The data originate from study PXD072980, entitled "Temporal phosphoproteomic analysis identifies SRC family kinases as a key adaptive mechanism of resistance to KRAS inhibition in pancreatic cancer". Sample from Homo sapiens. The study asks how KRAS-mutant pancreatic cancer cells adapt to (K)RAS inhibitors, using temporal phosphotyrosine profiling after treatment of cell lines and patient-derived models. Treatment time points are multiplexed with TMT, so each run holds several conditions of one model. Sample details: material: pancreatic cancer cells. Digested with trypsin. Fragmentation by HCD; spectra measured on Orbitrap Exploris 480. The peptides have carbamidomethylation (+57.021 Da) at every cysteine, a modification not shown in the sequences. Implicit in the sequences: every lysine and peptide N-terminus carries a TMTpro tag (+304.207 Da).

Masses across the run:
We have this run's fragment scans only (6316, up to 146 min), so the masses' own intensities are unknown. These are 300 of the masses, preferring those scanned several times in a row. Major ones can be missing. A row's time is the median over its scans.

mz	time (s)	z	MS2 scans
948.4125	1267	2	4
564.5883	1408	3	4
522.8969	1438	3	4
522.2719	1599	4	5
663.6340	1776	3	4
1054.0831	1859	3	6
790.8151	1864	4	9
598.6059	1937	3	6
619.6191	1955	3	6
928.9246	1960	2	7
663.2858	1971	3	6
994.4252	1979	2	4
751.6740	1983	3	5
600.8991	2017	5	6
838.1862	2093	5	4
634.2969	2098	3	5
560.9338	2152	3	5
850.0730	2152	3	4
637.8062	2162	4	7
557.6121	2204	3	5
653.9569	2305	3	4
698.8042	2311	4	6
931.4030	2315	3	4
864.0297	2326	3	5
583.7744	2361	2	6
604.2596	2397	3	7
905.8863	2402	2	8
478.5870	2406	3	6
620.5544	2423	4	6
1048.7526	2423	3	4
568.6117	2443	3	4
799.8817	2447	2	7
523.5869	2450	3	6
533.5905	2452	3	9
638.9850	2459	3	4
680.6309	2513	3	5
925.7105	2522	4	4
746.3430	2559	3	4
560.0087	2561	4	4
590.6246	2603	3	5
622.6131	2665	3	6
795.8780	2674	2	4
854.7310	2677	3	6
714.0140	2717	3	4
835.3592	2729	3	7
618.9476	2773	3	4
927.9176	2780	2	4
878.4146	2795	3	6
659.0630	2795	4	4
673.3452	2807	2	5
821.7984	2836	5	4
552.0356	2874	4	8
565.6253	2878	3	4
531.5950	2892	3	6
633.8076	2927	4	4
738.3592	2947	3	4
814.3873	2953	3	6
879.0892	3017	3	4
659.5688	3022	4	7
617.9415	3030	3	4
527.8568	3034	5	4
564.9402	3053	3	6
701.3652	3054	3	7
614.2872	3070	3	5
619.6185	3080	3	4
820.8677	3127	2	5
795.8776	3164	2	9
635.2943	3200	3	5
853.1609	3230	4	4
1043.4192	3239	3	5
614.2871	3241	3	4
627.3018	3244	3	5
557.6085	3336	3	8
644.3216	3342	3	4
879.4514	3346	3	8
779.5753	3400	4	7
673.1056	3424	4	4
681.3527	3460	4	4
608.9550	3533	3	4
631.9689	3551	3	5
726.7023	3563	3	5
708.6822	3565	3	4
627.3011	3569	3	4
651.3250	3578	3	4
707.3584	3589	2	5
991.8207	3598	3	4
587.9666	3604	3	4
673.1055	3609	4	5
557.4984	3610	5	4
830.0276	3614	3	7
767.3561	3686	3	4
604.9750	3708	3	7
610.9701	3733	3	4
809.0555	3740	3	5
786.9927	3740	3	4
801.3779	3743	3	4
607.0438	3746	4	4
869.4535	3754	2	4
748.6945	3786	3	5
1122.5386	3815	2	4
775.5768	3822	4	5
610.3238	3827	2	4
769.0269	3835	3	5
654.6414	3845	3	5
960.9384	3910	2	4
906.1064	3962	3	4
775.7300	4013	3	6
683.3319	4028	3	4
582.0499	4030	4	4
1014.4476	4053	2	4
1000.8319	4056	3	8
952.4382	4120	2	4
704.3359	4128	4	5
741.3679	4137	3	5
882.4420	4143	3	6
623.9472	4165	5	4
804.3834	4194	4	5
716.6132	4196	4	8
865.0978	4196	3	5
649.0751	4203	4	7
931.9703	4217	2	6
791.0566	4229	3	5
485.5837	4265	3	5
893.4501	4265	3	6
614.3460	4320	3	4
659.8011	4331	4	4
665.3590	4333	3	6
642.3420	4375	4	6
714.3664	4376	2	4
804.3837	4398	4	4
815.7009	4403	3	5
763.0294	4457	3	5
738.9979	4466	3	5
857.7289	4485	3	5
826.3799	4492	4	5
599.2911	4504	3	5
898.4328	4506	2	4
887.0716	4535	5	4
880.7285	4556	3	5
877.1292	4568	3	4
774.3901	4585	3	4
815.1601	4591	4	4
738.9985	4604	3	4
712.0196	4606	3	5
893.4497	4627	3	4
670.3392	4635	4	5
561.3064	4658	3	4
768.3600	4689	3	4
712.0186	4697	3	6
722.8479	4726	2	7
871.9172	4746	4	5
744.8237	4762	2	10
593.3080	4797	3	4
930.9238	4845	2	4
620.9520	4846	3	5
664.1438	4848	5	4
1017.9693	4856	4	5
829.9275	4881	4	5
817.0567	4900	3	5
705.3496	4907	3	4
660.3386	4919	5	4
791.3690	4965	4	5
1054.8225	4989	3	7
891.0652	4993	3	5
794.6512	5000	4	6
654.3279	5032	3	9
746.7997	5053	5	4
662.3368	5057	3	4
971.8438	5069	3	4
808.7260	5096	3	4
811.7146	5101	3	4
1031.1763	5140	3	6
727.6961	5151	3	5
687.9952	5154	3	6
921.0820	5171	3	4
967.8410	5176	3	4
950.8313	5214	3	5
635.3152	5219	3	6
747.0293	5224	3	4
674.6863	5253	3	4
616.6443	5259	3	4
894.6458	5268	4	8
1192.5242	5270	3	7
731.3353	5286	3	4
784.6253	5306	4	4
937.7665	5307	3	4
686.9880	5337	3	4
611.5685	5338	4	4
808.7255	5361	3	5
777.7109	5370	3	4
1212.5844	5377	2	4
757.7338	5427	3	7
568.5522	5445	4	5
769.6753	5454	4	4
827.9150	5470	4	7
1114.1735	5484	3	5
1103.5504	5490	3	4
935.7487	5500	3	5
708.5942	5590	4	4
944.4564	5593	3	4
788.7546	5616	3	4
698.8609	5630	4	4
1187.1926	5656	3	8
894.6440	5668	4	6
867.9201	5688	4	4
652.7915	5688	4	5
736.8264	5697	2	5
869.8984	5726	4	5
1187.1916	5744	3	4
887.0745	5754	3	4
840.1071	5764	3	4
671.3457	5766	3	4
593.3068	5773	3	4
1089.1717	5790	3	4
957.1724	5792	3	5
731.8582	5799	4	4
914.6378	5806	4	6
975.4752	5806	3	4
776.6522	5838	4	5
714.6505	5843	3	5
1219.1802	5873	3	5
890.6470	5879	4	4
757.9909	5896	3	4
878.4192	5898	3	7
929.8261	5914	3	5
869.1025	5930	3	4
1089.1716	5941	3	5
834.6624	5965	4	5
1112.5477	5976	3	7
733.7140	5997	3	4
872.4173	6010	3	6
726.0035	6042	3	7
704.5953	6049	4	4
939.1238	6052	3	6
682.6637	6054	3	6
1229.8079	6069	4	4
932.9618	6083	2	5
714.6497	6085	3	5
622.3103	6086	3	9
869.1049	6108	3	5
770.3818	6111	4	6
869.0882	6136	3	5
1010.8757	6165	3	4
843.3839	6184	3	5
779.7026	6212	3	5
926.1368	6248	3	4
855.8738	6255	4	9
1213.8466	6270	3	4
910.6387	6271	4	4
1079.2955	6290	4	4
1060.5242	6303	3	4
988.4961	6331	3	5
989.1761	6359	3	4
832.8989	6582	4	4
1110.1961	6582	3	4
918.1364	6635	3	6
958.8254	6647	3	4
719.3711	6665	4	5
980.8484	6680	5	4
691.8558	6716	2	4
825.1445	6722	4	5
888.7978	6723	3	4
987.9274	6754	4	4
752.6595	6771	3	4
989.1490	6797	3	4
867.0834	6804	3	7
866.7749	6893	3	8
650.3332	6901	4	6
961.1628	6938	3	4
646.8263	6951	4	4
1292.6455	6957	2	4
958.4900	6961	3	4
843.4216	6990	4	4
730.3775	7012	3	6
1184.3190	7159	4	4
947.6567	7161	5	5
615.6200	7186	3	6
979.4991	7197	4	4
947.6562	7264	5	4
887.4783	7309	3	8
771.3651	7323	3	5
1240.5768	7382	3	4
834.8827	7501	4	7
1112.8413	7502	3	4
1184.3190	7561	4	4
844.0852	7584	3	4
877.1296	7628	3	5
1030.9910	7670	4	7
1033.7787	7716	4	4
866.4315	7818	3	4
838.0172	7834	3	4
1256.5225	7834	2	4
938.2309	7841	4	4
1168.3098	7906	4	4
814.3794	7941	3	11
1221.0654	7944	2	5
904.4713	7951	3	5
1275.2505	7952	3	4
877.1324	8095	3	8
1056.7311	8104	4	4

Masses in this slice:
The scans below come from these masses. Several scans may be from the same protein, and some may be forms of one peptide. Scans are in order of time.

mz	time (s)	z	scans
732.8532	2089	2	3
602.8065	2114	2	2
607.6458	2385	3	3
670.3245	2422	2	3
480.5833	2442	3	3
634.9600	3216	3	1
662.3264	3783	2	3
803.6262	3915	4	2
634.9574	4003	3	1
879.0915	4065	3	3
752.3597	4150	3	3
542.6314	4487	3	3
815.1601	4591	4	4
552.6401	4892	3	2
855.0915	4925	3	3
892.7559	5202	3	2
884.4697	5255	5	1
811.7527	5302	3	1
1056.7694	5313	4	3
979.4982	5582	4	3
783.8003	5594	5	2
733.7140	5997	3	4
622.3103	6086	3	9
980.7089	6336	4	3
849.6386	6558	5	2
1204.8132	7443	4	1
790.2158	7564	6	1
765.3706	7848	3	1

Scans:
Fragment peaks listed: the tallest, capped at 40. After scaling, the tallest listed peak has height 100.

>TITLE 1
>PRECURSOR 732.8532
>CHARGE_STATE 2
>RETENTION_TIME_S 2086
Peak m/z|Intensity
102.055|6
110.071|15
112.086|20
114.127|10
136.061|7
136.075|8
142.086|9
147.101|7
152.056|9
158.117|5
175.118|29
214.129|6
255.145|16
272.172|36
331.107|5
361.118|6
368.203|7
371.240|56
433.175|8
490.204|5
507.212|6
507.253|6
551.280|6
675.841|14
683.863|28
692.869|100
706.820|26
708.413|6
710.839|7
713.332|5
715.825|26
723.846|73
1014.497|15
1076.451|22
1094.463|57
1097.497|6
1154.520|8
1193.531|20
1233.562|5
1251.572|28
Potential peptides:
1) SCGPSEDGVPR, 80%
2) SCGPSEGDVPR, 5%
3) anything else, 15%
Protein: Inositol 1,4,5-triphosphate receptor associated 1 (IRAG1, Q9Y6F6), if the peptide is right
What each peak is (first sequence): precursor-H2O++ = 723.846, b8 = 1094.463, y3 = 371.240, y2 = 272.172, y1 = 175.118, b8-H2O = 1076.451, Imm-R-NH3 = 112.086, b9 = 1193.531, y2-NH3 = 255.145, Imm-E = 102.055

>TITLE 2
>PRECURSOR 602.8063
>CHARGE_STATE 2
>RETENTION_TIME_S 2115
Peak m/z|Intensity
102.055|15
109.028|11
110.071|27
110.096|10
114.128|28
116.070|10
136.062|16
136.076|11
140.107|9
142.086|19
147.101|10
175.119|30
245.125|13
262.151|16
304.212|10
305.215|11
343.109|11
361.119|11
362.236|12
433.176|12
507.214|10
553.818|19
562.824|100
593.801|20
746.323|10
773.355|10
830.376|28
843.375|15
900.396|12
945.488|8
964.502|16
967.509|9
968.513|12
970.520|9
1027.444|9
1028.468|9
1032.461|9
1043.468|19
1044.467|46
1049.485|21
Potential peptides:
1) GPAY[Phospho]GLSR, 99%
Protein: Transgelin-2 (TAGLN2, P37802)
What each peak is: y1 = 175.119, b5 = 830.376, precursor-H2O++ = 593.801, precursor-H3PO4++ = 553.818, y2 = 262.151, y7 = 843.375, y2-NH3 = 245.125, b1 = 362.236, Imm-Y = 136.076, tag ion = 305.215, b4 = 773.355, y6 = 746.323

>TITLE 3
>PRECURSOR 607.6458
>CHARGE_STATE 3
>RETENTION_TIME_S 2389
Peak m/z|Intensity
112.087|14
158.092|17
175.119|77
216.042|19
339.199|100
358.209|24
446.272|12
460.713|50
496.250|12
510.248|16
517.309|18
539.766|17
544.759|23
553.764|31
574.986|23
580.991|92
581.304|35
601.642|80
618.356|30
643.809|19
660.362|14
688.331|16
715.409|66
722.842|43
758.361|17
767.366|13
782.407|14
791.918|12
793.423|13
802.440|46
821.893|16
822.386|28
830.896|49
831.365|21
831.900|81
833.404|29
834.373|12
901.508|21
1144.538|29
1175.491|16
Potential peptides:
1) RTDY[Phospho]VSPTASALR, 99%
Protein: Uncharacterized protein KIAA1671 (KIAA1671, Q9BY89)
What each peak is: b3++ = 339.199, precursor-H2O+++ = 601.642, y1 = 175.119, y7 = 715.409, b4++ = 460.713, y8 = 802.440, b10-H2O++ = 722.842, b6++ = 553.764, y6 = 618.356, y10 = 1144.538, y7++ = 358.209, b6-H2O++ = 544.759, precursor-H3PO4+++ = 574.986, y9 = 901.508, b8-H2O++ = 643.809, Imm-Y(ph) = 216.042, y5 = 517.309, y1-NH3 = 158.092, b11-H2O++ = 758.361, b5++ = 510.248, b9++ = 688.331, Imm-R-NH3 = 112.087, b3-NH3 = 660.362, b11++ = 767.366, y4 = 446.272

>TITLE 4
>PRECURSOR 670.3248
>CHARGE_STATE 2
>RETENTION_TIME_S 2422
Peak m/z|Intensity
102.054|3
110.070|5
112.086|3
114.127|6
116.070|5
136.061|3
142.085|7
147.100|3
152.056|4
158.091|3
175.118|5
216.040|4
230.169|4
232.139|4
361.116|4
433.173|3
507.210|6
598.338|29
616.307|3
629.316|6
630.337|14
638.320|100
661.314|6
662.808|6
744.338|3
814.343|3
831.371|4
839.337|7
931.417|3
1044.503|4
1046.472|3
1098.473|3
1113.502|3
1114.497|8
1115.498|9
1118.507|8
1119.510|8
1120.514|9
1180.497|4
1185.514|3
Potential peptides:
1) GM[Oxidation]SVY[Phospho]GLGR, 90%
Protein: Calponin-3 (CNN3, Q15417)
What each peak is: precursor-CH4SO++ = 638.320, precursor-H2O++ = 661.314, y1 = 175.118, y7 = 831.371, Imm-Y(ph) = 216.040, y2 = 232.139, b7-CH4SO = 1044.503, y7-NH3 = 814.343, y6 = 744.338, y1-NH3 = 158.091, Imm-R-NH3 = 112.086

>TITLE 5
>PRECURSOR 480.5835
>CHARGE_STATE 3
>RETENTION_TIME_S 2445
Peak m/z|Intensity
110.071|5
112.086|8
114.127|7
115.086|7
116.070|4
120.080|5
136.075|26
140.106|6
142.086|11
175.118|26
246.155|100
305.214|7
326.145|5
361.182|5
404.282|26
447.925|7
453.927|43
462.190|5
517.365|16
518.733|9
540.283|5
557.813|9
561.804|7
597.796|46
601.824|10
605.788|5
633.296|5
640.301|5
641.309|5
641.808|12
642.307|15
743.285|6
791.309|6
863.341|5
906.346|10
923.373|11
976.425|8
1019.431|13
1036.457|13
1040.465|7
Potential peptides:
1) VLYY[Phospho]RDAR, 90%
2) VLY[Phospho]YRDAR, 10%
Protein: Proteasome subunit beta type-4 (PSMB4, P28070)
What each peak is (first sequence): y2 = 246.155, b6++ = 597.796, y1 = 175.118, b1 = 404.282, Imm-Y = 136.075, b2 = 517.365, y7 = 1036.457, y7-NH3 = 1019.431, y6 = 923.373, y6-NH3 = 906.346, y7++ = 518.733, Imm-R-NH3 = 112.086, precursor-H3PO4+++ = 447.925, tag ion = 305.214, y5-NH3 = 743.285, y3 = 361.182, y6++ = 462.190, b5++ = 540.283

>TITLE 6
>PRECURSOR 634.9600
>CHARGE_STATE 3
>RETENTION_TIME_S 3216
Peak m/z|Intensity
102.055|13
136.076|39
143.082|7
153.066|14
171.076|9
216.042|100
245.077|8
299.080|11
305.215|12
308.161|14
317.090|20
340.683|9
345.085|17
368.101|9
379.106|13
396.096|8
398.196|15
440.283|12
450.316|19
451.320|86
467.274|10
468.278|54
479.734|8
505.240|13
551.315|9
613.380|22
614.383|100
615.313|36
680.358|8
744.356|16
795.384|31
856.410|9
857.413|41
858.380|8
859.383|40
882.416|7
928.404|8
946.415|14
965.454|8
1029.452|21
Potential peptides:
1) TPY[Phospho]EGNY[Phospho]YK, 65%
2) T[Phospho]PYEGNY[Phospho]YK, 10%
3) T[Phospho]PY[Phospho]EGNYYK, 5%
4) anything else, 20%
Protein: Zinc finger protein 484 (ZNF484, Q5JVG2)
What each peak is (first sequence): y2 = 614.383, Imm-Y(ph) = 216.042, y1 = 451.320, y3 = 857.413, Imm-Y = 136.076, Imm-E = 102.055, tag ion = 305.215

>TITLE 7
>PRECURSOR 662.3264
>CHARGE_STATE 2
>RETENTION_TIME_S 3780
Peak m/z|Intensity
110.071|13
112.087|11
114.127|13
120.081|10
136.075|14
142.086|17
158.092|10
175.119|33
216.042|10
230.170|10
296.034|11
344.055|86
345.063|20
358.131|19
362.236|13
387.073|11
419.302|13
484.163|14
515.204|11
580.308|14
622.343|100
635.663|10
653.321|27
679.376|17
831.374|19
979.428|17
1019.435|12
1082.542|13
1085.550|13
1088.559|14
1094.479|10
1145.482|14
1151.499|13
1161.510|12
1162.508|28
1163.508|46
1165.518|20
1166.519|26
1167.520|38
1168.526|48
Potential peptides:
1) GMSVY[Phospho]GLGR, 99%
Protein: Calponin-3 (CNN3, Q15417)
What each peak is: y1 = 175.119, precursor-H2O++ = 653.321, y7 = 831.374, b6 = 979.428, b4 = 679.376, Imm-Y = 136.075, b3 = 580.308, b1 = 362.236, Imm-R-NH3 = 112.087, Imm-Y(ph) = 216.042, y1-NH3 = 158.092

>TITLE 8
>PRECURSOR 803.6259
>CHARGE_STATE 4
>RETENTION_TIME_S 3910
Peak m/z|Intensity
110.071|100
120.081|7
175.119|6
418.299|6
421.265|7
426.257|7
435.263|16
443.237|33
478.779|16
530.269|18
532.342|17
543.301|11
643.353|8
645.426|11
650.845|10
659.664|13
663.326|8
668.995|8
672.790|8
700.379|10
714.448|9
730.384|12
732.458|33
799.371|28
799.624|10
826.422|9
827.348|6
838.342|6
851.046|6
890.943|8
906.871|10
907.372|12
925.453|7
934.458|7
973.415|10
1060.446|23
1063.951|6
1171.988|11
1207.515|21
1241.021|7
Potential peptides:
1) LNLSHSETNVHDESHFSY[Phospho]SLSPGNR, 99%
Protein: Inactive tyrosine-protein kinase PRAG1 (PRAG1, Q86YV5)
What each peak is: Imm-H = 110.071, b4 = 732.458, y4 = 443.237, precursor-NH3++++ = 799.371, y9 = 1060.446, y10 = 1207.515, y5 = 530.269, b2 = 532.342, b5++ = 435.263, b6++ = 478.779, y15++ isotope = 907.372, y7 = 730.384, y20++ = 1171.988, b3 = 645.426, b7++ = 543.301, precursor-NH3++++ isotope = 799.624, y8 = 973.415, b10++ = 700.379, b9++ = 650.845, y15++ = 906.871, b4-H2O = 714.448, b12++ = 826.422, b13++ = 890.943, b15+++ = 668.995, y11++ = 672.790, y6 = 643.353, b14++ = 934.458, b14-H2O++ = 925.453, b5-H2O++ = 426.257, Imm-F = 120.081, y18++ = 1063.951, y1 = 175.119, y21+++ = 827.348, b1 = 418.299, y14++ = 838.342

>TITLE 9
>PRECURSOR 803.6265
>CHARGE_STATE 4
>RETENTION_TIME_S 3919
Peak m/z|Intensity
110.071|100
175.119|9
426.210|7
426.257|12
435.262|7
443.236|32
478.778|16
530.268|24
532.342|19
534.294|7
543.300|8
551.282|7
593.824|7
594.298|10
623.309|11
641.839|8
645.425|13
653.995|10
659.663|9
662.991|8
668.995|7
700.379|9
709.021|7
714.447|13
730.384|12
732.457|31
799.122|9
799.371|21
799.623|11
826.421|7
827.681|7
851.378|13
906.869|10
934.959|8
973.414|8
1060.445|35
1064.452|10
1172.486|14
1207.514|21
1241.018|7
Same precursor as scan 8 and at about the same time. The peaks in common include that scan's y1, y4, y5, y7, y8, y9, y10 and y15++.
Potential peptides:
1) LNLSHSETNVHDESHFSY[Phospho]SLSPGNR, 99%
Protein: Inactive tyrosine-protein kinase PRAG1 (PRAG1, Q86YV5)
What each peak is: Imm-H = 110.071, y9 = 1060.445, y4 = 443.236, b4 = 732.457, y5 = 530.268, y10 = 1207.514, precursor-NH3++++ = 799.371, b2 = 532.342, b6++ = 478.778, b3 = 645.425, b4-H2O = 714.447, b5-H2O++ = 426.257, y7 = 730.384, precursor-NH3++++ isotope = 799.623, b14+++ = 623.309, b13+++ = 594.298, y15++ = 906.869, y1 = 175.119, precursor-H2O++++ = 799.122, b10++ = 700.379, b7++ = 543.300, b9-H2O++ = 641.839, y8 = 973.414, b12++ = 826.421, b15+++ = 668.995, y4-NH3 = 426.210, b12+++ = 551.282, b5++ = 435.262, b7-H2O++ = 534.294, b8++ = 593.824

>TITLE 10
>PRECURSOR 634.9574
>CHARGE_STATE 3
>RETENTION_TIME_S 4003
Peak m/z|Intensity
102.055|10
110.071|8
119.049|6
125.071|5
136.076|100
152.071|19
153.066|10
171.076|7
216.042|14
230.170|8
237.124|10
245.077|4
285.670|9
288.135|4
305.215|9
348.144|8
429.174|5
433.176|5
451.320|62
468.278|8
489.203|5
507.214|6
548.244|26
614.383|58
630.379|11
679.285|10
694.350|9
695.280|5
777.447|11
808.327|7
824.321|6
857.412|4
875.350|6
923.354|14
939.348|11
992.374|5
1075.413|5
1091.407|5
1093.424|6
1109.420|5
Potential peptides:
1) T[Phospho]PY[Phospho]EGNYYK, 45%
2) TPY[Phospho]EGNY[Phospho]YK, 30%
3) TPY[Phospho]EGNYY[Phospho]K, 5%
4) T[Phospho]PYEGNY[Phospho]YK, 5%
Protein: Zinc finger protein 484 (ZNF484, Q5JVG2)
What each peak is (first sequence): Imm-Y = 136.076, y1 = 451.320, y2 = 614.383, Imm-Y(ph) = 216.042, y3 = 777.447, Imm-E = 102.055, tag ion = 305.215

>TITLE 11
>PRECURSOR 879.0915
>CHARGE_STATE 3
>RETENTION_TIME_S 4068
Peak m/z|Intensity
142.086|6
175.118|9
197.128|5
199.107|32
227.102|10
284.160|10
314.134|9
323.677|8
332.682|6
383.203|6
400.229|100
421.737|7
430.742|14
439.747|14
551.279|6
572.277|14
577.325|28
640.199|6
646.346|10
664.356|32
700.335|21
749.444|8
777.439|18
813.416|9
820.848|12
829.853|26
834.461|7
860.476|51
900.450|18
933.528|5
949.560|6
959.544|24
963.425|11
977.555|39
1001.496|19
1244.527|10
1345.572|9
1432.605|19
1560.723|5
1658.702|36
Potential peptides:
1) SGQSLTVPESTY[Phospho]TSIQGDPQR, 99%
Protein: Phosphoprotein associated with glycosphingolipid-enriched microdomains 1 (PAG1, Q9NWQ8)
What each peak is: y3 = 400.229, b6-H2O = 860.476, b7 = 977.555, y14 = 1658.702, int(PE-CO) = 199.107, b4 = 664.356, b3 = 577.325, y14++ = 829.853, b7-H2O = 959.544, y6 = 700.335, y12 = 1432.605, y9 = 1001.496, b5 = 777.439, y8 = 900.450, y5 = 572.277, y14-H2O++ = 820.848, int(PE) = 227.102, y10 = 1244.527, b4-H2O = 646.346, y7 = 813.416, int(PES) = 314.134, y11 = 1345.572, y1 = 175.118, a5 = 749.444, a7 = 949.560, y3-NH3 = 383.203, int(VP) = 197.128

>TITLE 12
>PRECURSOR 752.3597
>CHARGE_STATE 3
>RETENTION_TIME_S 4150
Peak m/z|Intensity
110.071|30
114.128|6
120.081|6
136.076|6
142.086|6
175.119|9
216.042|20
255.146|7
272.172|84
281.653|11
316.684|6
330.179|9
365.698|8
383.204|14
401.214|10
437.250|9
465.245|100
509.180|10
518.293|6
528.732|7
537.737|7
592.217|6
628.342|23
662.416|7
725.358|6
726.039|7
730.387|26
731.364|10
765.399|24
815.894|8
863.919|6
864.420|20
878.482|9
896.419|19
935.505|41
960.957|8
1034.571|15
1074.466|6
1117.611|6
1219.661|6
Potential peptides:
1) CPPAY[Phospho]TM[Oxidation]VGLHNLEPR, 95%
Protein: Inactive tyrosine-protein kinase PRAG1 (PRAG1, Q86YV5)
What each peak is: b1 = 465.245, y2 = 272.172, y8 = 935.505, Imm-H = 110.071, b4 = 730.387, y6 = 765.399, y5 = 628.342, Imm-Y(ph) = 216.042, y9 = 1034.571, y6++ = 383.204, int(PPAY[Phospho]) = 509.180, y3 = 401.214, y1 = 175.119, y7 = 878.482, a1 = 437.250, y2-NH3 = 255.146, b6 = 1074.466, Imm-Y = 136.076, y10-CH4SO = 1117.611

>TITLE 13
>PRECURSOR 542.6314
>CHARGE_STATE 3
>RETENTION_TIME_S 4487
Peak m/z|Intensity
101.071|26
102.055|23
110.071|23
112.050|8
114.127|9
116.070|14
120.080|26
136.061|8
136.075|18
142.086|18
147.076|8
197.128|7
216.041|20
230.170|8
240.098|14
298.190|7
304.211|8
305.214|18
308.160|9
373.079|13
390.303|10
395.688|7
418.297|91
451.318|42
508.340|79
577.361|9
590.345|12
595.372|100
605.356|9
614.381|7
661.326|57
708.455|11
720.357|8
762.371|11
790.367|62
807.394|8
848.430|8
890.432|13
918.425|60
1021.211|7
Potential peptides:
1) LY[Phospho]EQLSGK, 99%
Protein: Phosphatidylethanolamine-binding protein 1 (PEBP1, P30086)
What each peak is: y3 = 595.372, b1 = 418.297, y2 = 508.340, b3 = 790.367, b4 = 918.425, b2 = 661.326, y1 = 451.318, Imm-Q = 101.071, Imm-E = 102.055, Imm-Y(ph) = 216.041, tag ion = 305.214, Imm-Y = 136.075, int(Y[Phospho]E) = 373.079, a4 = 890.432, y4 = 708.455, a3 = 762.371, a1 = 390.303, y3-H2O = 577.361, y3++ = 298.190

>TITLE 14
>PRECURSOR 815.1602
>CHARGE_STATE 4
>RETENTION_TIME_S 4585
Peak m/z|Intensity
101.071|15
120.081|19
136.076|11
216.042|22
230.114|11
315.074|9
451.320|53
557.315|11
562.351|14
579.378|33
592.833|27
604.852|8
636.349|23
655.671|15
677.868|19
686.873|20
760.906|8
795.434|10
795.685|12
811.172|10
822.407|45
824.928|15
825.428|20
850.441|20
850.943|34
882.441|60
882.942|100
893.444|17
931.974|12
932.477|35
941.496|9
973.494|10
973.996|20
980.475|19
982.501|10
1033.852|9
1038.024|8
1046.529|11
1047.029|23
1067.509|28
Potential peptides:
1) M[Oxidation]DKNASTFEDVTQVSSAY[Phospho]QK, 99%
Protein: Src substrate cortactin (CTTN, Q14247)
What each peak is: b10++ isotope = 882.942, b10++ = 882.441, y1 = 451.320, y3 = 822.407, y2 = 579.378, y6 = 1067.509, b5++ = 592.833, b13++ isotope = 1047.029, b6++ = 636.349, Imm-Y(ph) = 216.042, b7++ = 686.873, b9++ isotope = 825.428, b12-H2O++ isotope = 973.996, Imm-F = 120.081, b7-H2O++ = 677.868, y5 = 980.475, y4 = 893.444, Imm-Q = 101.071, b9++ = 824.928, y2-NH3 = 562.351, b11++ = 931.974, b13++ = 1046.529, b4++ = 557.315, int(TQ) = 230.114, Imm-Y = 136.076, b12++ = 982.501, b12-H2O++ = 973.494, int(AY[Phospho]) = 315.074, b13-NH3++ = 1038.024

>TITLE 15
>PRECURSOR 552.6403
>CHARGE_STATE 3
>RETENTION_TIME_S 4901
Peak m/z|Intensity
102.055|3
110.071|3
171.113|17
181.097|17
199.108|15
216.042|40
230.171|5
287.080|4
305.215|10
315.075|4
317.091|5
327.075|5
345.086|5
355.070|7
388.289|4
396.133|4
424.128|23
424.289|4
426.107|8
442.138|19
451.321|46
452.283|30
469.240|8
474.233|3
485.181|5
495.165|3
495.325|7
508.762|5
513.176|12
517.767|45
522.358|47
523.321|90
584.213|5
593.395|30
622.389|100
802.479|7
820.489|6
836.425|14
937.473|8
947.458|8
Potential peptides:
1) FAVPTY[Phospho]AAK, 99%
Protein: Disintegrin and metalloproteinase domain-containing protein 9 (ADAM9, Q13443)
What each peak is: b3 = 622.389, b2 = 523.321, y2 = 522.358, y1 = 451.321, y6++ = 517.767, Imm-Y(ph) = 216.042, b1 = 452.283, y3 = 593.395, int(PTY[Phospho]-H2O) = 424.128, int(PTY[Phospho]) = 442.138, int(AV) = 171.113, int(PT-H2O) = 181.097, int(PT) = 199.108, y4 = 836.425, int(PTY[Phospho]A) = 513.176, tag ion = 305.215, y5 = 937.473, y5++ = 469.240, b5-H2O = 802.479, a2 = 495.325, b5 = 820.489, int(PTY[Phospho]AA) = 584.213, int(TY[Phospho]) = 345.086, int(TY[Phospho]-CO) = 317.091, int(TY[Phospho]-H2O) = 327.075, y6-H2O++ = 508.762, a1 = 424.289, int(Y[Phospho]A) = 315.075, int(Y[Phospho]A-CO) = 287.080

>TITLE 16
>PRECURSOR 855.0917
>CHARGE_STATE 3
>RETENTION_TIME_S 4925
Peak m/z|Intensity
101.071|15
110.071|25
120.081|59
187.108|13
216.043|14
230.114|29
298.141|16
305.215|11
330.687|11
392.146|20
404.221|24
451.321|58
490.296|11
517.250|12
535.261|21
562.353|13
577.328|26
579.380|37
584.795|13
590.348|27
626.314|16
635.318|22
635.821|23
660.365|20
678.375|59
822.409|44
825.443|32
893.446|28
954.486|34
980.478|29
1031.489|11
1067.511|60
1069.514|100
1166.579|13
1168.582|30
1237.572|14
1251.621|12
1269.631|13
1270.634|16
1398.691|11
Against scan 14, the neutral mass is about 694.36 Da lighter. Recurring here: that scan's y1, y2, y3, y4, y5 and y6.
Potential peptides:
1) NASTFEDVTQVSSAY[Phospho]QK, 99%
Protein: Src substrate cortactin (CTTN, Q14247)
What each peak is: b7 = 1069.514, y6 = 1067.511, b4 = 678.375, Imm-F = 120.081, y1 = 451.321, y3 = 822.409, y2 = 579.380, b6 = 954.486, b5 = 825.443, b8 = 1168.582, y5 = 980.478, int(TQ) = 230.114, y4 = 893.446, b3 = 577.328, b4-H2O = 660.365, int(FED) = 392.146, b9 isotope = 1270.634, Imm-Q = 101.071, Imm-Y(ph) = 216.043, int(VS) = 187.108, y7 = 1166.579, b9 = 1269.631, y2-NH3 = 562.353, b9-H2O = 1251.621, tag ion = 305.215, b2 = 490.296

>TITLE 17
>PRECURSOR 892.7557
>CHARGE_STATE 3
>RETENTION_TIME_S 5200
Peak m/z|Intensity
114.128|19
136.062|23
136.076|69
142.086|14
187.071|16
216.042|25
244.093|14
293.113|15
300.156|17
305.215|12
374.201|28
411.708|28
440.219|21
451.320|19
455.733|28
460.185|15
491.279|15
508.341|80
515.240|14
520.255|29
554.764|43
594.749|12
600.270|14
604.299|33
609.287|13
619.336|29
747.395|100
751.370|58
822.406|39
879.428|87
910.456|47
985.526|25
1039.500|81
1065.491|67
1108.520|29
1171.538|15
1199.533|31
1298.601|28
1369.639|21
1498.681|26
Potential peptides:
1) ADQQYECVAEIGEGAY[Phospho]GK, 99%
Protein: Cyclin-dependent kinase 6 (CDK6, Q00534)
What each peak is: b4 = 747.395, y5 = 879.428, b6 = 1039.500, y2 = 508.341, Imm-Y = 136.076, y7 = 1065.491, y3 = 751.370, b5 = 910.456, y4 = 822.406, b7 = 1199.533, b3 = 619.336, y4++ = 411.708, b8 = 1298.601, b10 = 1498.681, Imm-Y(ph) = 216.042, b9 = 1369.639, y5++ = 440.219, y1 = 451.320, int(VAE) = 300.156, int(GE) = 187.071, int(YE) = 293.113, a7 = 1171.538, int(ECVA) = 460.185, b2 = 491.279, int(DQ) = 244.093, tag ion = 305.215

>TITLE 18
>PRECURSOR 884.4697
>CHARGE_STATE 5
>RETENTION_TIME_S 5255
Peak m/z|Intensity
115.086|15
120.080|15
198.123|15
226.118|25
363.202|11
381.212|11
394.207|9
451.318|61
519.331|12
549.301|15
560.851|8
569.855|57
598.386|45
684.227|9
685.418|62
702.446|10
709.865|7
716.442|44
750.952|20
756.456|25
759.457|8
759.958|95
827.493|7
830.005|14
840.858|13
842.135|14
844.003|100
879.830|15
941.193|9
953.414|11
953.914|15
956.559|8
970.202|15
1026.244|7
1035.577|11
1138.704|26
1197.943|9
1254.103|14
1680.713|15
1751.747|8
Potential peptides:
1) AKTQTPPVSPAPQPTEERLPSSPVY[Phospho]EDAASFK, 95%
Protein: Src substrate cortactin (CTTN, Q14247)
What each peak is: b11++ = 844.003, b9++ = 759.958, y3 = 685.418, y1 = 451.318, b5++ = 569.855, y2 = 598.386, b8++ = 716.442, b5 = 1138.704, y4 = 756.456, int(PQ) = 226.118, b9-H2O++ = 750.952, int(PPVSPA) = 549.301, b19+++ = 879.830, Imm-F = 120.080, b22+++ = 970.202, int(PQ-CO) = 198.123, y19++ = 1254.103, b18+++ = 842.135, b4++ = 519.331, b24+++ = 1035.577, int(PPVS) = 381.212, int(PVY[Phospho]ED) = 684.227, b21+++ = 941.193, b27+++ = 1197.943, int(PAPQ) = 394.207, b13++ = 956.559, b5-H2O++ = 560.851, y5 = 827.493

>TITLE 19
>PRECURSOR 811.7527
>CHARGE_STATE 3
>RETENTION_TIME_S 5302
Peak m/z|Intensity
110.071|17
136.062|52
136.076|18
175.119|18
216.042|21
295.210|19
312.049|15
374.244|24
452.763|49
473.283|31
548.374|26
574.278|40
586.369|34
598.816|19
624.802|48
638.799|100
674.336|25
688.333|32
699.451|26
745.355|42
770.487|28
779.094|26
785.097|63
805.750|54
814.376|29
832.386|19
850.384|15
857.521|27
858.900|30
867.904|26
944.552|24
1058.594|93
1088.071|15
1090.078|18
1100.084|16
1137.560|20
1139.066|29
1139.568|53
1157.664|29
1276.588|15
Potential peptides:
1) RGVSAEY[Phospho]EVNSSALLLQGR, 99%
Protein: Protein Shroom3 (SHROOM3, Q8TF72)
What each peak is: b8++ = 638.799, y10 = 1058.594, precursor-H2O+++ = 805.750, b6++ = 452.763, b10++ = 745.355, b7++ = 574.278, y5 = 586.369, b9++ = 688.333, y4 = 473.283, b13-H2O++ = 858.900, y11 = 1157.664, y7 = 770.487, y8 = 857.521, precursor-H3PO4+++ = 779.094, b13++ = 867.904, y6 = 699.451, y9 = 944.552, Imm-Y(ph) = 216.042, b12++ = 832.386, Imm-Y = 136.076, y1 = 175.119, b8 = 1276.588

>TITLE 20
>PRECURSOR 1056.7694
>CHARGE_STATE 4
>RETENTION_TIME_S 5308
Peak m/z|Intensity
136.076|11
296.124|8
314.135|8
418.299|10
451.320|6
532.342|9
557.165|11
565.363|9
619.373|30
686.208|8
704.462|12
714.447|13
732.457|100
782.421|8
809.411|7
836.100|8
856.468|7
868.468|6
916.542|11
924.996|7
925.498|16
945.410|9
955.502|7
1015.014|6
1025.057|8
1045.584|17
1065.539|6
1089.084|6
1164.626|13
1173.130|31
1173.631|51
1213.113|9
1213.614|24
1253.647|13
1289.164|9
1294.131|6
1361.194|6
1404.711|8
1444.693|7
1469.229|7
Potential peptides:
1) LNSLPSEY[Phospho]ESGSACPAQTVHYRPINLSSSENK, 65%
2) LNSLPSEYES[Phospho]GSACPAQTVHYRPINLSSSENK, 15%
3) LNSLPSEYESGS[Phospho]ACPAQTVHYRPINLSSSENK, 10%
Protein: Pleckstrin homology domain-containing family A member 5 (PLEKHA5, Q9HAU0)
What each peak is (first sequence): b4 = 732.457, y18++ isotope = 1173.631, y18++ = 1173.130, b3 = 619.373, b7 = 1045.584, y13++ isotope = 925.498, y8-H2O = 1164.626, b4-H2O = 714.447, a4 = 704.462, b6 = 916.542, int(PSEY[Phospho]) = 557.165, Imm-Y = 136.076, b1 = 418.299, y2 = 565.363, b2 = 532.342, int(PSE) = 314.135, int(PSE-H2O) = 296.124, int(PSEY[Phospho]E) = 686.208, y15++ = 1025.057, y18+++ = 782.421, y13++ = 924.996, y12++ = 856.468, y6 = 955.502, y5 = 868.468, y1 = 451.320, y16++ = 1089.084

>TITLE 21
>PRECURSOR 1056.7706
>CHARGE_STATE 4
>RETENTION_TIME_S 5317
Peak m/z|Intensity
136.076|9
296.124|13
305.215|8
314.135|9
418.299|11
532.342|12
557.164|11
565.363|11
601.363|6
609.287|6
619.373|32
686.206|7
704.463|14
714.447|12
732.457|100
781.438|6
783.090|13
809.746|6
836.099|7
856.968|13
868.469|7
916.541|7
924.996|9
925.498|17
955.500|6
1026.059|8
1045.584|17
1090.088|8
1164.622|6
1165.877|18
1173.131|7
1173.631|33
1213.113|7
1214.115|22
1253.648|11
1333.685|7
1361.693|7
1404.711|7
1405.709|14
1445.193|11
Potential peptides:
1) LNSLPSEY[Phospho]ESGSACPAQTVHYRPINLSSSENK, 50%
2) LNSLPSEYES[Phospho]GSACPAQTVHYRPINLSSSENK, 15%
3) LNSLPSEYESGS[Phospho]ACPAQTVHYRPINLSSSENK, 10%
4) LNSLPSEYESGSACPAQT[Phospho]VHYRPINLSSSENK, 10%
5) anything else, 15%
Protein: Pleckstrin homology domain-containing family A member 5 (PLEKHA5, Q9HAU0), if the peptide is right
What each peak is (first sequence): b4 = 732.457, b3 = 619.373, y13++ isotope = 925.498, b7 = 1045.584, a4 = 704.463, int(PSE-H2O) = 296.124, b4-H2O = 714.447, b2 = 532.342, int(PSEY[Phospho]) = 557.164, b1 = 418.299, y2 = 565.363, int(PSE) = 314.135, Imm-Y = 136.076, y13++ = 924.996, tag ion = 305.215, b6 = 916.541, y5 = 868.469, y18++ = 1173.131, int(PSEY[Phospho]E) = 686.206, b3-H2O = 601.363, y6 = 955.500, y4 = 781.438, y8-H2O = 1164.622

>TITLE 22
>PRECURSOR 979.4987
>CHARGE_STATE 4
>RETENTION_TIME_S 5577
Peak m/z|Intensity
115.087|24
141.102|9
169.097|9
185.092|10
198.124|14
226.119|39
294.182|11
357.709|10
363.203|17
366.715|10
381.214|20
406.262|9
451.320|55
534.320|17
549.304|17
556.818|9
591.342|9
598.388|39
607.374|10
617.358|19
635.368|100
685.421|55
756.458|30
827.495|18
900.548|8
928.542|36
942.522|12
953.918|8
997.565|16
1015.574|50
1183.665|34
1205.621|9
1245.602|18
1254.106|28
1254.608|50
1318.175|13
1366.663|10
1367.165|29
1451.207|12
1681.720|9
Compared with scan 18, this peptide measures about 503.35 Da lighter. Recurring here: scan 18's y1, y2, y3, y4, y5 and y19++. Shifted by that mass: that scan's b5 to 635.368 (b3 here).
Potential peptides:
1) TQTPPVSPAPQPTEERLPSSPVY[Phospho]EDAASFK, 65%
2) TQTPPVSPAPQPTEERLPSS[Phospho]PVYEDAASFK, 15%
3) anything else, 20%
Protein: Src substrate cortactin (CTTN, Q14247), if the peptide is right
What each peak is (first sequence): b3 = 635.368, y1 = 451.320, y3 = 685.421, y19++ isotope = 1254.608, b7 = 1015.574, int(PQ) = 226.119, y2 = 598.388, b6 = 928.542, b9 = 1183.665, y4 = 756.458, y21++ isotope = 1367.165, y19++ = 1254.106, int(PPVS) = 381.214, b3-H2O = 617.358, y19-NH3++ = 1245.602, y5 = 827.495, int(PPVSPA) = 549.304, b2 = 534.320, b7-H2O = 997.565, int(PQ-CO) = 198.124, y6 = 942.522, int(PPV) = 294.182, y21++ = 1366.663, a3 = 607.374, int(SP) = 185.092, int(PA) = 169.097, b1 = 406.262, int(PA-CO) = 141.102, a6 = 900.548

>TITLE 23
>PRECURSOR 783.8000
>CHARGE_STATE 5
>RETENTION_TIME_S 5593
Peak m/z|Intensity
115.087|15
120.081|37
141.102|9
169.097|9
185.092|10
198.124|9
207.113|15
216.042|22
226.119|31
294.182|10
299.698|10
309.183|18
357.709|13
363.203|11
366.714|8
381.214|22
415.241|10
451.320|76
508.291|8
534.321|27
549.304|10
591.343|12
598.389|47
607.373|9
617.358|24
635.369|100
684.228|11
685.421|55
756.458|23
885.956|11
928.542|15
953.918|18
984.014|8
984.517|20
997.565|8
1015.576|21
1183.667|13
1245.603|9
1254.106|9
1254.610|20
Compared with scan 18, the neutral mass is about 503.35 Da lighter. Recurring here: scan 18's y1, y2, y3, y4 and y19++. Moved by the same mass: that scan's b5 to 635.369 (b3 here).
Potential peptides:
1) TQTPPVSPAPQPTEERLPSSPVY[Phospho]EDAASFK, 65%
2) TQTPPVSPAPQPTEERLPSS[Phospho]PVYEDAASFK, 15%
3) anything else, 20%
Protein: Src substrate cortactin (CTTN, Q14247), if the peptide is right
What each peak is (first sequence): b3 = 635.369, y1 = 451.320, y3 = 685.421, y2 = 598.389, Imm-F = 120.081, int(PQ) = 226.119, b2 = 534.321, b3-H2O = 617.358, y4 = 756.458, int(PPVS) = 381.214, Imm-Y(ph) = 216.042, b7 = 1015.576, y19++ isotope = 1254.610, b6 = 928.542, b9 = 1183.667, int(PVY[Phospho]ED) = 684.228, int(PPV) = 294.182, int(PPVSPA) = 549.304, int(SP) = 185.092, y2++ = 299.698, int(PQ-CO) = 198.124, y19-NH3++ = 1245.603, y19++ = 1254.106, int(PA-CO) = 141.102, int(PA) = 169.097, a3 = 607.373, b7-H2O = 997.565

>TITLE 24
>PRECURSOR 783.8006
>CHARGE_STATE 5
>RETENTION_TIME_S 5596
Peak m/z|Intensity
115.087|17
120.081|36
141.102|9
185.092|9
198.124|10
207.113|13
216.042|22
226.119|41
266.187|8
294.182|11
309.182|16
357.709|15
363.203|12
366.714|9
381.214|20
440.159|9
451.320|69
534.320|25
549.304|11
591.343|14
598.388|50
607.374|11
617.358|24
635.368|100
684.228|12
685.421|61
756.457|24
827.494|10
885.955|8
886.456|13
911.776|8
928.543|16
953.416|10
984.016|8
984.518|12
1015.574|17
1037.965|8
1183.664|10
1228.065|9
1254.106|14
Compared with scan 18, the neutral mass is about 503.35 Da lighter. Shared peaks include that scan's y1, y2, y3, y4, y5 and y19++. Shifted by that mass: scan 18's b5 to 635.368 (b3 here).
Potential peptides:
1) TQTPPVSPAPQPTEERLPSSPVY[Phospho]EDAASFK, 70%
2) TQTPPVSPAPQPTEERLPSS[Phospho]PVYEDAASFK, 10%
3) anything else, 20%
Protein: Src substrate cortactin (CTTN, Q14247)
What each peak is (first sequence): b3 = 635.368, y1 = 451.320, y3 = 685.421, y2 = 598.388, int(PQ) = 226.119, Imm-F = 120.081, b2 = 534.320, y4 = 756.457, b3-H2O = 617.358, Imm-Y(ph) = 216.042, int(PPVS) = 381.214, b7 = 1015.574, b6 = 928.543, y19++ = 1254.106, int(PVY[Phospho]ED) = 684.228, a3 = 607.374, int(PPV) = 294.182, int(PPVSPA) = 549.304, b9 = 1183.664, int(PQ-CO) = 198.124, y5 = 827.494, int(PVY[Phospho]) = 440.159, int(SP) = 185.092

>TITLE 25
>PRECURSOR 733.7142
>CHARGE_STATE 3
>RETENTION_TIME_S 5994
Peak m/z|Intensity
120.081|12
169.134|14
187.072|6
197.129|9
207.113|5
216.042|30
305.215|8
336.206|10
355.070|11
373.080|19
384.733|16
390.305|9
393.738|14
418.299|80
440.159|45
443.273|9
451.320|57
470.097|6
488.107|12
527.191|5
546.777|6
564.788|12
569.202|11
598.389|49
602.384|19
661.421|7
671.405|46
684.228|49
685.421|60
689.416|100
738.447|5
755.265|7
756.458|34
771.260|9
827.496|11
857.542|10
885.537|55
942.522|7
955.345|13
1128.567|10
Compared with scan 18, this peptide measures about 2219.19 Da lighter. The peaks in common include that scan's y1, y2, y3, y4 and y5.
Potential peptides:
1) LPSSPVY[Phospho]EDAASFK, 99%
Protein: Src substrate cortactin (CTTN, Q14247)
What each peak is: b4 = 689.416, b1 = 418.299, y3 = 685.421, y1 = 451.320, b6 = 885.537, y2 = 598.389, int(PVY[Phospho]ED) = 684.228, b4-H2O = 671.405, int(PVY[Phospho]) = 440.159, y4 = 756.458, Imm-Y(ph) = 216.042, int(Y[Phospho]E) = 373.080, b3 = 602.384, int(PV-CO) = 169.134, int(Y[Phospho]ED) = 488.107, Imm-F = 120.081, int(PVY[Phospho]E) = 569.202, int(Y[Phospho]E-H2O) = 355.070, y5 = 827.496, a6 = 857.542, b7 = 1128.567, int(PV) = 197.129, a1 = 390.305, tag ion = 305.215, a4 = 661.421, y6 = 942.522, int(PVY[Phospho]EDA) = 755.265, int(Y[Phospho]ED-H2O) = 470.097, int(DA) = 187.072, int(SPVY[Phospho]) = 527.191, y4-H2O = 738.447

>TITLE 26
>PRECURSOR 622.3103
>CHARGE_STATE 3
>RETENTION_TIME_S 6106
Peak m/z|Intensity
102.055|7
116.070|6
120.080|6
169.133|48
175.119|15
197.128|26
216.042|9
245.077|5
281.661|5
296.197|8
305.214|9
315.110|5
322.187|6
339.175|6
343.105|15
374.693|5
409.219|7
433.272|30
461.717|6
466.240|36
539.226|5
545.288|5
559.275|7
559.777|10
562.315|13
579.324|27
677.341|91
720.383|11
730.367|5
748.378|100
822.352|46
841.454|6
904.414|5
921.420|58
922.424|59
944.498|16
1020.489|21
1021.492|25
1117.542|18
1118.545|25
Potential peptides:
1) QEDAPVVY[Phospho]LGSFR, 99%
Protein: Inactive tyrosine-protein kinase PRAG1 (PRAG1, Q86YV5)
What each peak is: b4 = 748.378, b3 = 677.341, y7 isotope = 922.424, y7 = 921.420, int(PV-CO) = 169.133, y6 = 822.352, y4 = 466.240, b1 = 433.272, y5 = 579.324, int(PV) = 197.128, y8 isotope = 1021.492, y9 isotope = 1118.545, y8 = 1020.489, y9 = 1117.542, b6 = 944.498, int(VY[Phospho]) = 343.105, y1 = 175.119, b2 = 562.315, a4 = 720.383, y9++ isotope = 559.777, tag ion = 305.214, Imm-Y(ph) = 216.042, int(PVV) = 296.197, y9++ = 559.275, Imm-E = 102.055, y3 = 409.219, y2 = 322.187, Imm-F = 120.080, b4-H2O = 730.367, int(VY[Phospho]-CO) = 315.110, b2-NH3 = 545.288, int(PVVY[Phospho]) = 539.226, int(ED) = 245.077

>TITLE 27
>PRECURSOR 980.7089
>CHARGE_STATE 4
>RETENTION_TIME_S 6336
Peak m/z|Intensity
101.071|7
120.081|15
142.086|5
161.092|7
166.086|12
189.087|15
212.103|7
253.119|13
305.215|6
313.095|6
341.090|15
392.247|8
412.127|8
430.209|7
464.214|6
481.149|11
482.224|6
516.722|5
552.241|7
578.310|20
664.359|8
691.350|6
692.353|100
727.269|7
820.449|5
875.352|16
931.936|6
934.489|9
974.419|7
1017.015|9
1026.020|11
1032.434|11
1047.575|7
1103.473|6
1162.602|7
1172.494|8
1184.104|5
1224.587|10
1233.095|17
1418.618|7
Potential peptides:
1) SGENPY[Phospho]ASIDISKGENNPGFQNTDDVQTSF, 90%
Protein: Angiotensin-converting enzyme 2 (ACE2, Q9BYF1)
What each peak is: b4 = 692.353, b3 = 578.310, b17++ = 1233.095, int(TS) = 189.087, int(PY[Phospho]) = 341.090, Imm-F = 120.081, y2 = 253.119, y1 = 166.086, b13++ = 1026.020, b6 = 1032.434, b17-NH3++ = 1224.587, b13-H2O++ = 1017.015, a4 = 664.359, b1 = 392.247, b8-H2O = 1172.494, int(PY[Phospho]A) = 412.127, int(TS-CO) = 161.092, Imm-Q = 101.071, int(NP) = 212.103, int(PY[Phospho]ASID) = 727.269, b10 = 1418.618, int(PGFQ) = 430.209, y4-H2O = 464.214, b7 = 1103.473, int(PY[Phospho]-CO) = 313.095, y4 = 482.224, tag ion = 305.215

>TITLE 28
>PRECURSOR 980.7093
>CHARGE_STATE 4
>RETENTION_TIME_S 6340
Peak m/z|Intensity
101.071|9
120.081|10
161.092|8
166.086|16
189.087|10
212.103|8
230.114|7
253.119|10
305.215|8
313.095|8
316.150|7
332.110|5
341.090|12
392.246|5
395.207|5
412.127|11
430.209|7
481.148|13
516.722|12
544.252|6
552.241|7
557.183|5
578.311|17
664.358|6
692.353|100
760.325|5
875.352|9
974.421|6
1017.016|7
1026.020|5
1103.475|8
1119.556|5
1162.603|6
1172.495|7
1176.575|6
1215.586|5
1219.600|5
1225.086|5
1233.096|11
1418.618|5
The same precursor as scan 27 and at about the same time. Recurring here: that scan's b3, b4, b7, b10, b13++, b17++, y1 and y2.
Potential peptides:
1) SGENPY[Phospho]ASIDISKGENNPGFQNTDDVQTSF, 90%
Protein: Angiotensin-converting enzyme 2 (ACE2, Q9BYF1)
What each peak is: b4 = 692.353, b3 = 578.311, y1 = 166.086, int(PY[Phospho]) = 341.090, b17++ = 1233.096, int(PY[Phospho]A) = 412.127, int(TS) = 189.087, y2 = 253.119, Imm-F = 120.081, Imm-Q = 101.071, int(NP) = 212.103, int(PY[Phospho]-CO) = 313.095, b7 = 1103.475, int(TS-CO) = 161.092, tag ion = 305.215, b13-H2O++ = 1017.016, int(PGFQ) = 430.209, int(SID) = 316.150, int(QT) = 230.114, b8-H2O = 1172.495, a4 = 664.358, int(PGFQN) = 544.252, b13++ = 1026.020, b10 = 1418.618, int(TDD) = 332.110, b1 = 392.246

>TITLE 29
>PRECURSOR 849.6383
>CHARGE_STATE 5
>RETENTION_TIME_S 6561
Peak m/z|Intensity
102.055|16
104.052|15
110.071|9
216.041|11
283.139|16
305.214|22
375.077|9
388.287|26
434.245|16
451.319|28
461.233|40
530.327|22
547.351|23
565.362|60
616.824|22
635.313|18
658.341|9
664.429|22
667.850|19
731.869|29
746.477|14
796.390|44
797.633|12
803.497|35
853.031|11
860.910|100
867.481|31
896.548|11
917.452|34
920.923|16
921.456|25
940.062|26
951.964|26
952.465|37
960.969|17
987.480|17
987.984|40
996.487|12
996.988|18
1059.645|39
Potential peptides:
1) SREEDPTLTEEEISAMY[Phospho]SSVNKPGQLVNK, 95%
Protein: Phosphoprotein associated with glycosphingolipid-enriched microdomains 1 (PAG1, Q9NWQ8)
What each peak is: b12++ = 860.910, y2 = 565.362, b11++ = 796.390, b5++ = 461.233, y7 = 1059.645, b14-H2O++ isotope = 952.465, y9++ = 803.497, b13++ = 917.452, b10++ = 731.869, y1 = 451.319, b14-H2O++ = 951.964, y12++ = 940.062, b5 = 921.456, y2-H2O = 547.351, y7++ = 530.327, tag ion = 305.214, y3 = 664.429, b8++ = 616.824, b15++ isotope = 996.988, b14++ = 960.969, b15-H2O++ = 987.480, Imm-E = 102.055, int(PGQ) = 283.139, Imm-M = 104.052, y8++ = 746.477, b15++ = 996.487, y11++ = 896.548, y10++ = 853.031, Imm-Y(ph) = 216.041, b9-H2O++ = 658.341, int(MY[Phospho]) = 375.077

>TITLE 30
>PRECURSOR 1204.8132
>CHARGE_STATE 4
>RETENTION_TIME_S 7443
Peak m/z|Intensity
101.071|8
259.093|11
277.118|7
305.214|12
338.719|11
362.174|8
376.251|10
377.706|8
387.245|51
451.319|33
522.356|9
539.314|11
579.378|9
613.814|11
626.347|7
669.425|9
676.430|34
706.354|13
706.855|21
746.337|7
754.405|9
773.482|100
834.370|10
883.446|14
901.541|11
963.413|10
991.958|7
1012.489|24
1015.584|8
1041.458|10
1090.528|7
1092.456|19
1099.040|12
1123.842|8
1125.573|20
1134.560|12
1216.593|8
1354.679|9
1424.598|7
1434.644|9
Potential peptides:
1) FLSTY[Phospho]DGAET[Phospho]LCLEDIYTENVLEVWADVGM[Oxidation]AGPPQK, 20%
2) FLSTY[Phospho]DGAETLCLEDIY[Phospho]TENVLEVWADVGM[Oxidation]AGPPQK, 15%
3) FLST[Phospho]Y[Phospho]DGAETLCLEDIYTENVLEVWADVGM[Oxidation]AGPPQK, 10%
4) FLS[Phospho]TY[Phospho]DGAETLCLEDIYTENVLEVWADVGM[Oxidation]AGPPQK, 5%
5) anything else, 50%
Protein: Nucleotide-binding oligomerization domain-containing protein 2 (NOD2, Q9HC29), if the peptide is right
What each peak is (first sequence): y4 = 773.482, y4++ = 387.245, y3 = 676.430, y1 = 451.319, tag ion = 305.214, y6 = 901.541, y3++ = 338.719, y2 = 579.378, Imm-Q = 101.071

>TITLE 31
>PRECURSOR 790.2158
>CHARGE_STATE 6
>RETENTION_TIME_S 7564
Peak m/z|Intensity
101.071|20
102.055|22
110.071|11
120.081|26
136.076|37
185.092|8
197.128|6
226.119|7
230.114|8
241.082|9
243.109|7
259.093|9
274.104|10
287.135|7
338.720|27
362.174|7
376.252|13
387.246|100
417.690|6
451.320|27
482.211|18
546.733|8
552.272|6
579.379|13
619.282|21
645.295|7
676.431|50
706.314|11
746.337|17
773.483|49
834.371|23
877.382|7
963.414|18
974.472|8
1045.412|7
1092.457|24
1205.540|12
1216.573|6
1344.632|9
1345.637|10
Potential peptides:
1) FLSTY[Phospho]DGAETLCLEDIYTENVLEVWADVGM[Oxidation]AGPPQK, 45%
2) FLSTYDGAETLCLEDIY[Phospho]TENVLEVWADVGM[Oxidation]AGPPQK, 5%
3) anything else, 50%
Protein: Nucleotide-binding oligomerization domain-containing protein 2 (NOD2, Q9HC29), if the peptide is right
What each peak is (first sequence): y4++ = 387.246, y3 = 676.431, y4 = 773.483, Imm-Y = 136.076, y1 = 451.320, y3++ = 338.720, Imm-F = 120.081, Imm-E = 102.055, Imm-Q = 101.071, y2 = 579.379, int(PQ) = 226.119

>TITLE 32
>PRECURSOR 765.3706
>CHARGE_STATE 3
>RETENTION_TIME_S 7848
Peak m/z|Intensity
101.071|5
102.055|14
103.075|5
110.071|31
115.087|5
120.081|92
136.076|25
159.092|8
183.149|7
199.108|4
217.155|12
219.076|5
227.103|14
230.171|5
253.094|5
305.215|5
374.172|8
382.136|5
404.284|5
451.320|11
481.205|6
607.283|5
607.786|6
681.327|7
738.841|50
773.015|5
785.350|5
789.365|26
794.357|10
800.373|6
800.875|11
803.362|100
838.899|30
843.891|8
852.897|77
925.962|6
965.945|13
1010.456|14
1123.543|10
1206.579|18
Potential peptides:
1) Y[Phospho]FSLDLTHDEVPEFVV, 99%
Protein: FERM domain-containing protein 6 (FRMD6, Q96NE9)
What each peak is: b10++ = 803.362, Imm-F = 120.081, b11++ = 852.897, b9++ = 738.841, Imm-H = 110.071, Imm-Y = 136.076, b7-H2O = 1206.579, b5 = 1010.456, int(PE) = 227.103, Imm-E = 102.055, b13++ = 965.945, y2 = 217.155, b6 = 1123.543, b10-H2O++ = 794.357, b11-H2O++ = 843.891, int(PEF) = 374.172, b8++ = 681.327, int(HDEV) = 481.205, int(HDE) = 382.136, tag ion = 305.215, int(HD) = 253.094, int(PE-CO) = 199.108

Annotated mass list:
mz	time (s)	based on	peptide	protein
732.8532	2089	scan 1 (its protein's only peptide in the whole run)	SCGPSEDGVPR (uncertain)	IRAG1, if the peptide is right (rests on one peptide)
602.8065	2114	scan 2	GPAY[Phospho]GLSR	TAGLN2
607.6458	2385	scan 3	RTDY[Phospho]VSPTASALR	KIAA1671
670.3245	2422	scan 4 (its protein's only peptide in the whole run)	GM[Oxidation]SVY[Phospho]GLGR	CNN3 (rests on one peptide)
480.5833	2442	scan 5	VLYY[Phospho]RDAR (site uncertain)	PSMB4
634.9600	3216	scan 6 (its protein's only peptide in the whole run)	TPY[Phospho]EGNY[Phospho]YK (site uncertain)	ZNF484 (rests on one peptide)
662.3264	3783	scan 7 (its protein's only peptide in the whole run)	GMSVY[Phospho]GLGR	CNN3 (rests on one peptide)
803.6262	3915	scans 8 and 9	LNLSHSETNVHDESHFSY[Phospho]SLSPGNR	PRAG1
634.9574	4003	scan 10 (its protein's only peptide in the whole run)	T[Phospho]PY[Phospho]EGNYYK (site uncertain)	ZNF484 (rests on one peptide)
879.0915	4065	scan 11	SGQSLTVPESTY[Phospho]TSIQGDPQR	PAG1
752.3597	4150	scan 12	CPPAY[Phospho]TM[Oxidation]VGLHNLEPR	PRAG1
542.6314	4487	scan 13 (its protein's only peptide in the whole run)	LY[Phospho]EQLSGK	PEBP1 (rests on one peptide)
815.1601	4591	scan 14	M[Oxidation]DKNASTFEDVTQVSSAY[Phospho]QK	CTTN
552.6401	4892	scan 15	FAVPTY[Phospho]AAK	ADAM9
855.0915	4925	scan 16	NASTFEDVTQVSSAY[Phospho]QK	CTTN
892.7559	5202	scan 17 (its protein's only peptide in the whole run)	ADQQYECVAEIGEGAY[Phospho]GK	CDK6 (rests on one peptide)
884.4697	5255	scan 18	AKTQTPPVSPAPQPTEERLPSSPVY[Phospho]EDAASFK	CTTN
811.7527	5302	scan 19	RGVSAEY[Phospho]EVNSSALLLQGR	SHROOM3
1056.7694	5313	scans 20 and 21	LNSLPSEY[Phospho]ESGSACPAQTVHYRPINLSSSENK (site uncertain)	PLEKHA5
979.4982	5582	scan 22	TQTPPVSPAPQPTEERLPSSPVY[Phospho]EDAASFK (uncertain)	CTTN, if the peptide is right
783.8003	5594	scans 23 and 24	TQTPPVSPAPQPTEERLPSSPVY[Phospho]EDAASFK (site uncertain)	CTTN
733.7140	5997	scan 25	LPSSPVY[Phospho]EDAASFK	CTTN
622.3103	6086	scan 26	QEDAPVVY[Phospho]LGSFR	PRAG1
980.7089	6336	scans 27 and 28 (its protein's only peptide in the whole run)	SGENPY[Phospho]ASIDISKGENNPGFQNTDDVQTSF	ACE2 (rests on one peptide)
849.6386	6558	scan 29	SREEDPTLTEEEISAMY[Phospho]SSVNKPGQLVNK	PAG1
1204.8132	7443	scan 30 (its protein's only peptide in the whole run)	FLSTY[Phospho]DGAET[Phospho]LCLEDIYTENVLEVWADVGM[Oxidation]AGPPQK (only a guess)	NOD2, if the peptide is right (rests on one peptide)
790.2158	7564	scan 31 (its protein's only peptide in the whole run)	FLSTY[Phospho]DGAETLCLEDIYTENVLEVWADVGM[Oxidation]AGPPQK (only a guess)	NOD2, if the peptide is right (rests on one peptide)
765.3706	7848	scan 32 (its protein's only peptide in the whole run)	Y[Phospho]FSLDLTHDEVPEFVV	FRMD6 (rests on one peptide)

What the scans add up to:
- Scans 8, 9, 12 and 26: 3 peptides of Inactive tyrosine-protein kinase PRAG1 (PRAG1, Q86YV5). These scans cover residues 125-137, 155-170 and 847-871 of its 1406 residues.
- Scans 11 and 29: 2 peptides of Phosphoprotein associated with glycosphingolipid-enriched microdomains 1 (PAG1, Q9NWQ8). These scans cover residues 301-350 of its 432 residues.
- Scans 14, 16, 18, 24 and 25: 5 peptides of Src substrate cortactin (CTTN, Q14247). These scans cover residues 317-336 and 397-428 of its 550 residues. Scans 22 and 23 may belong here too.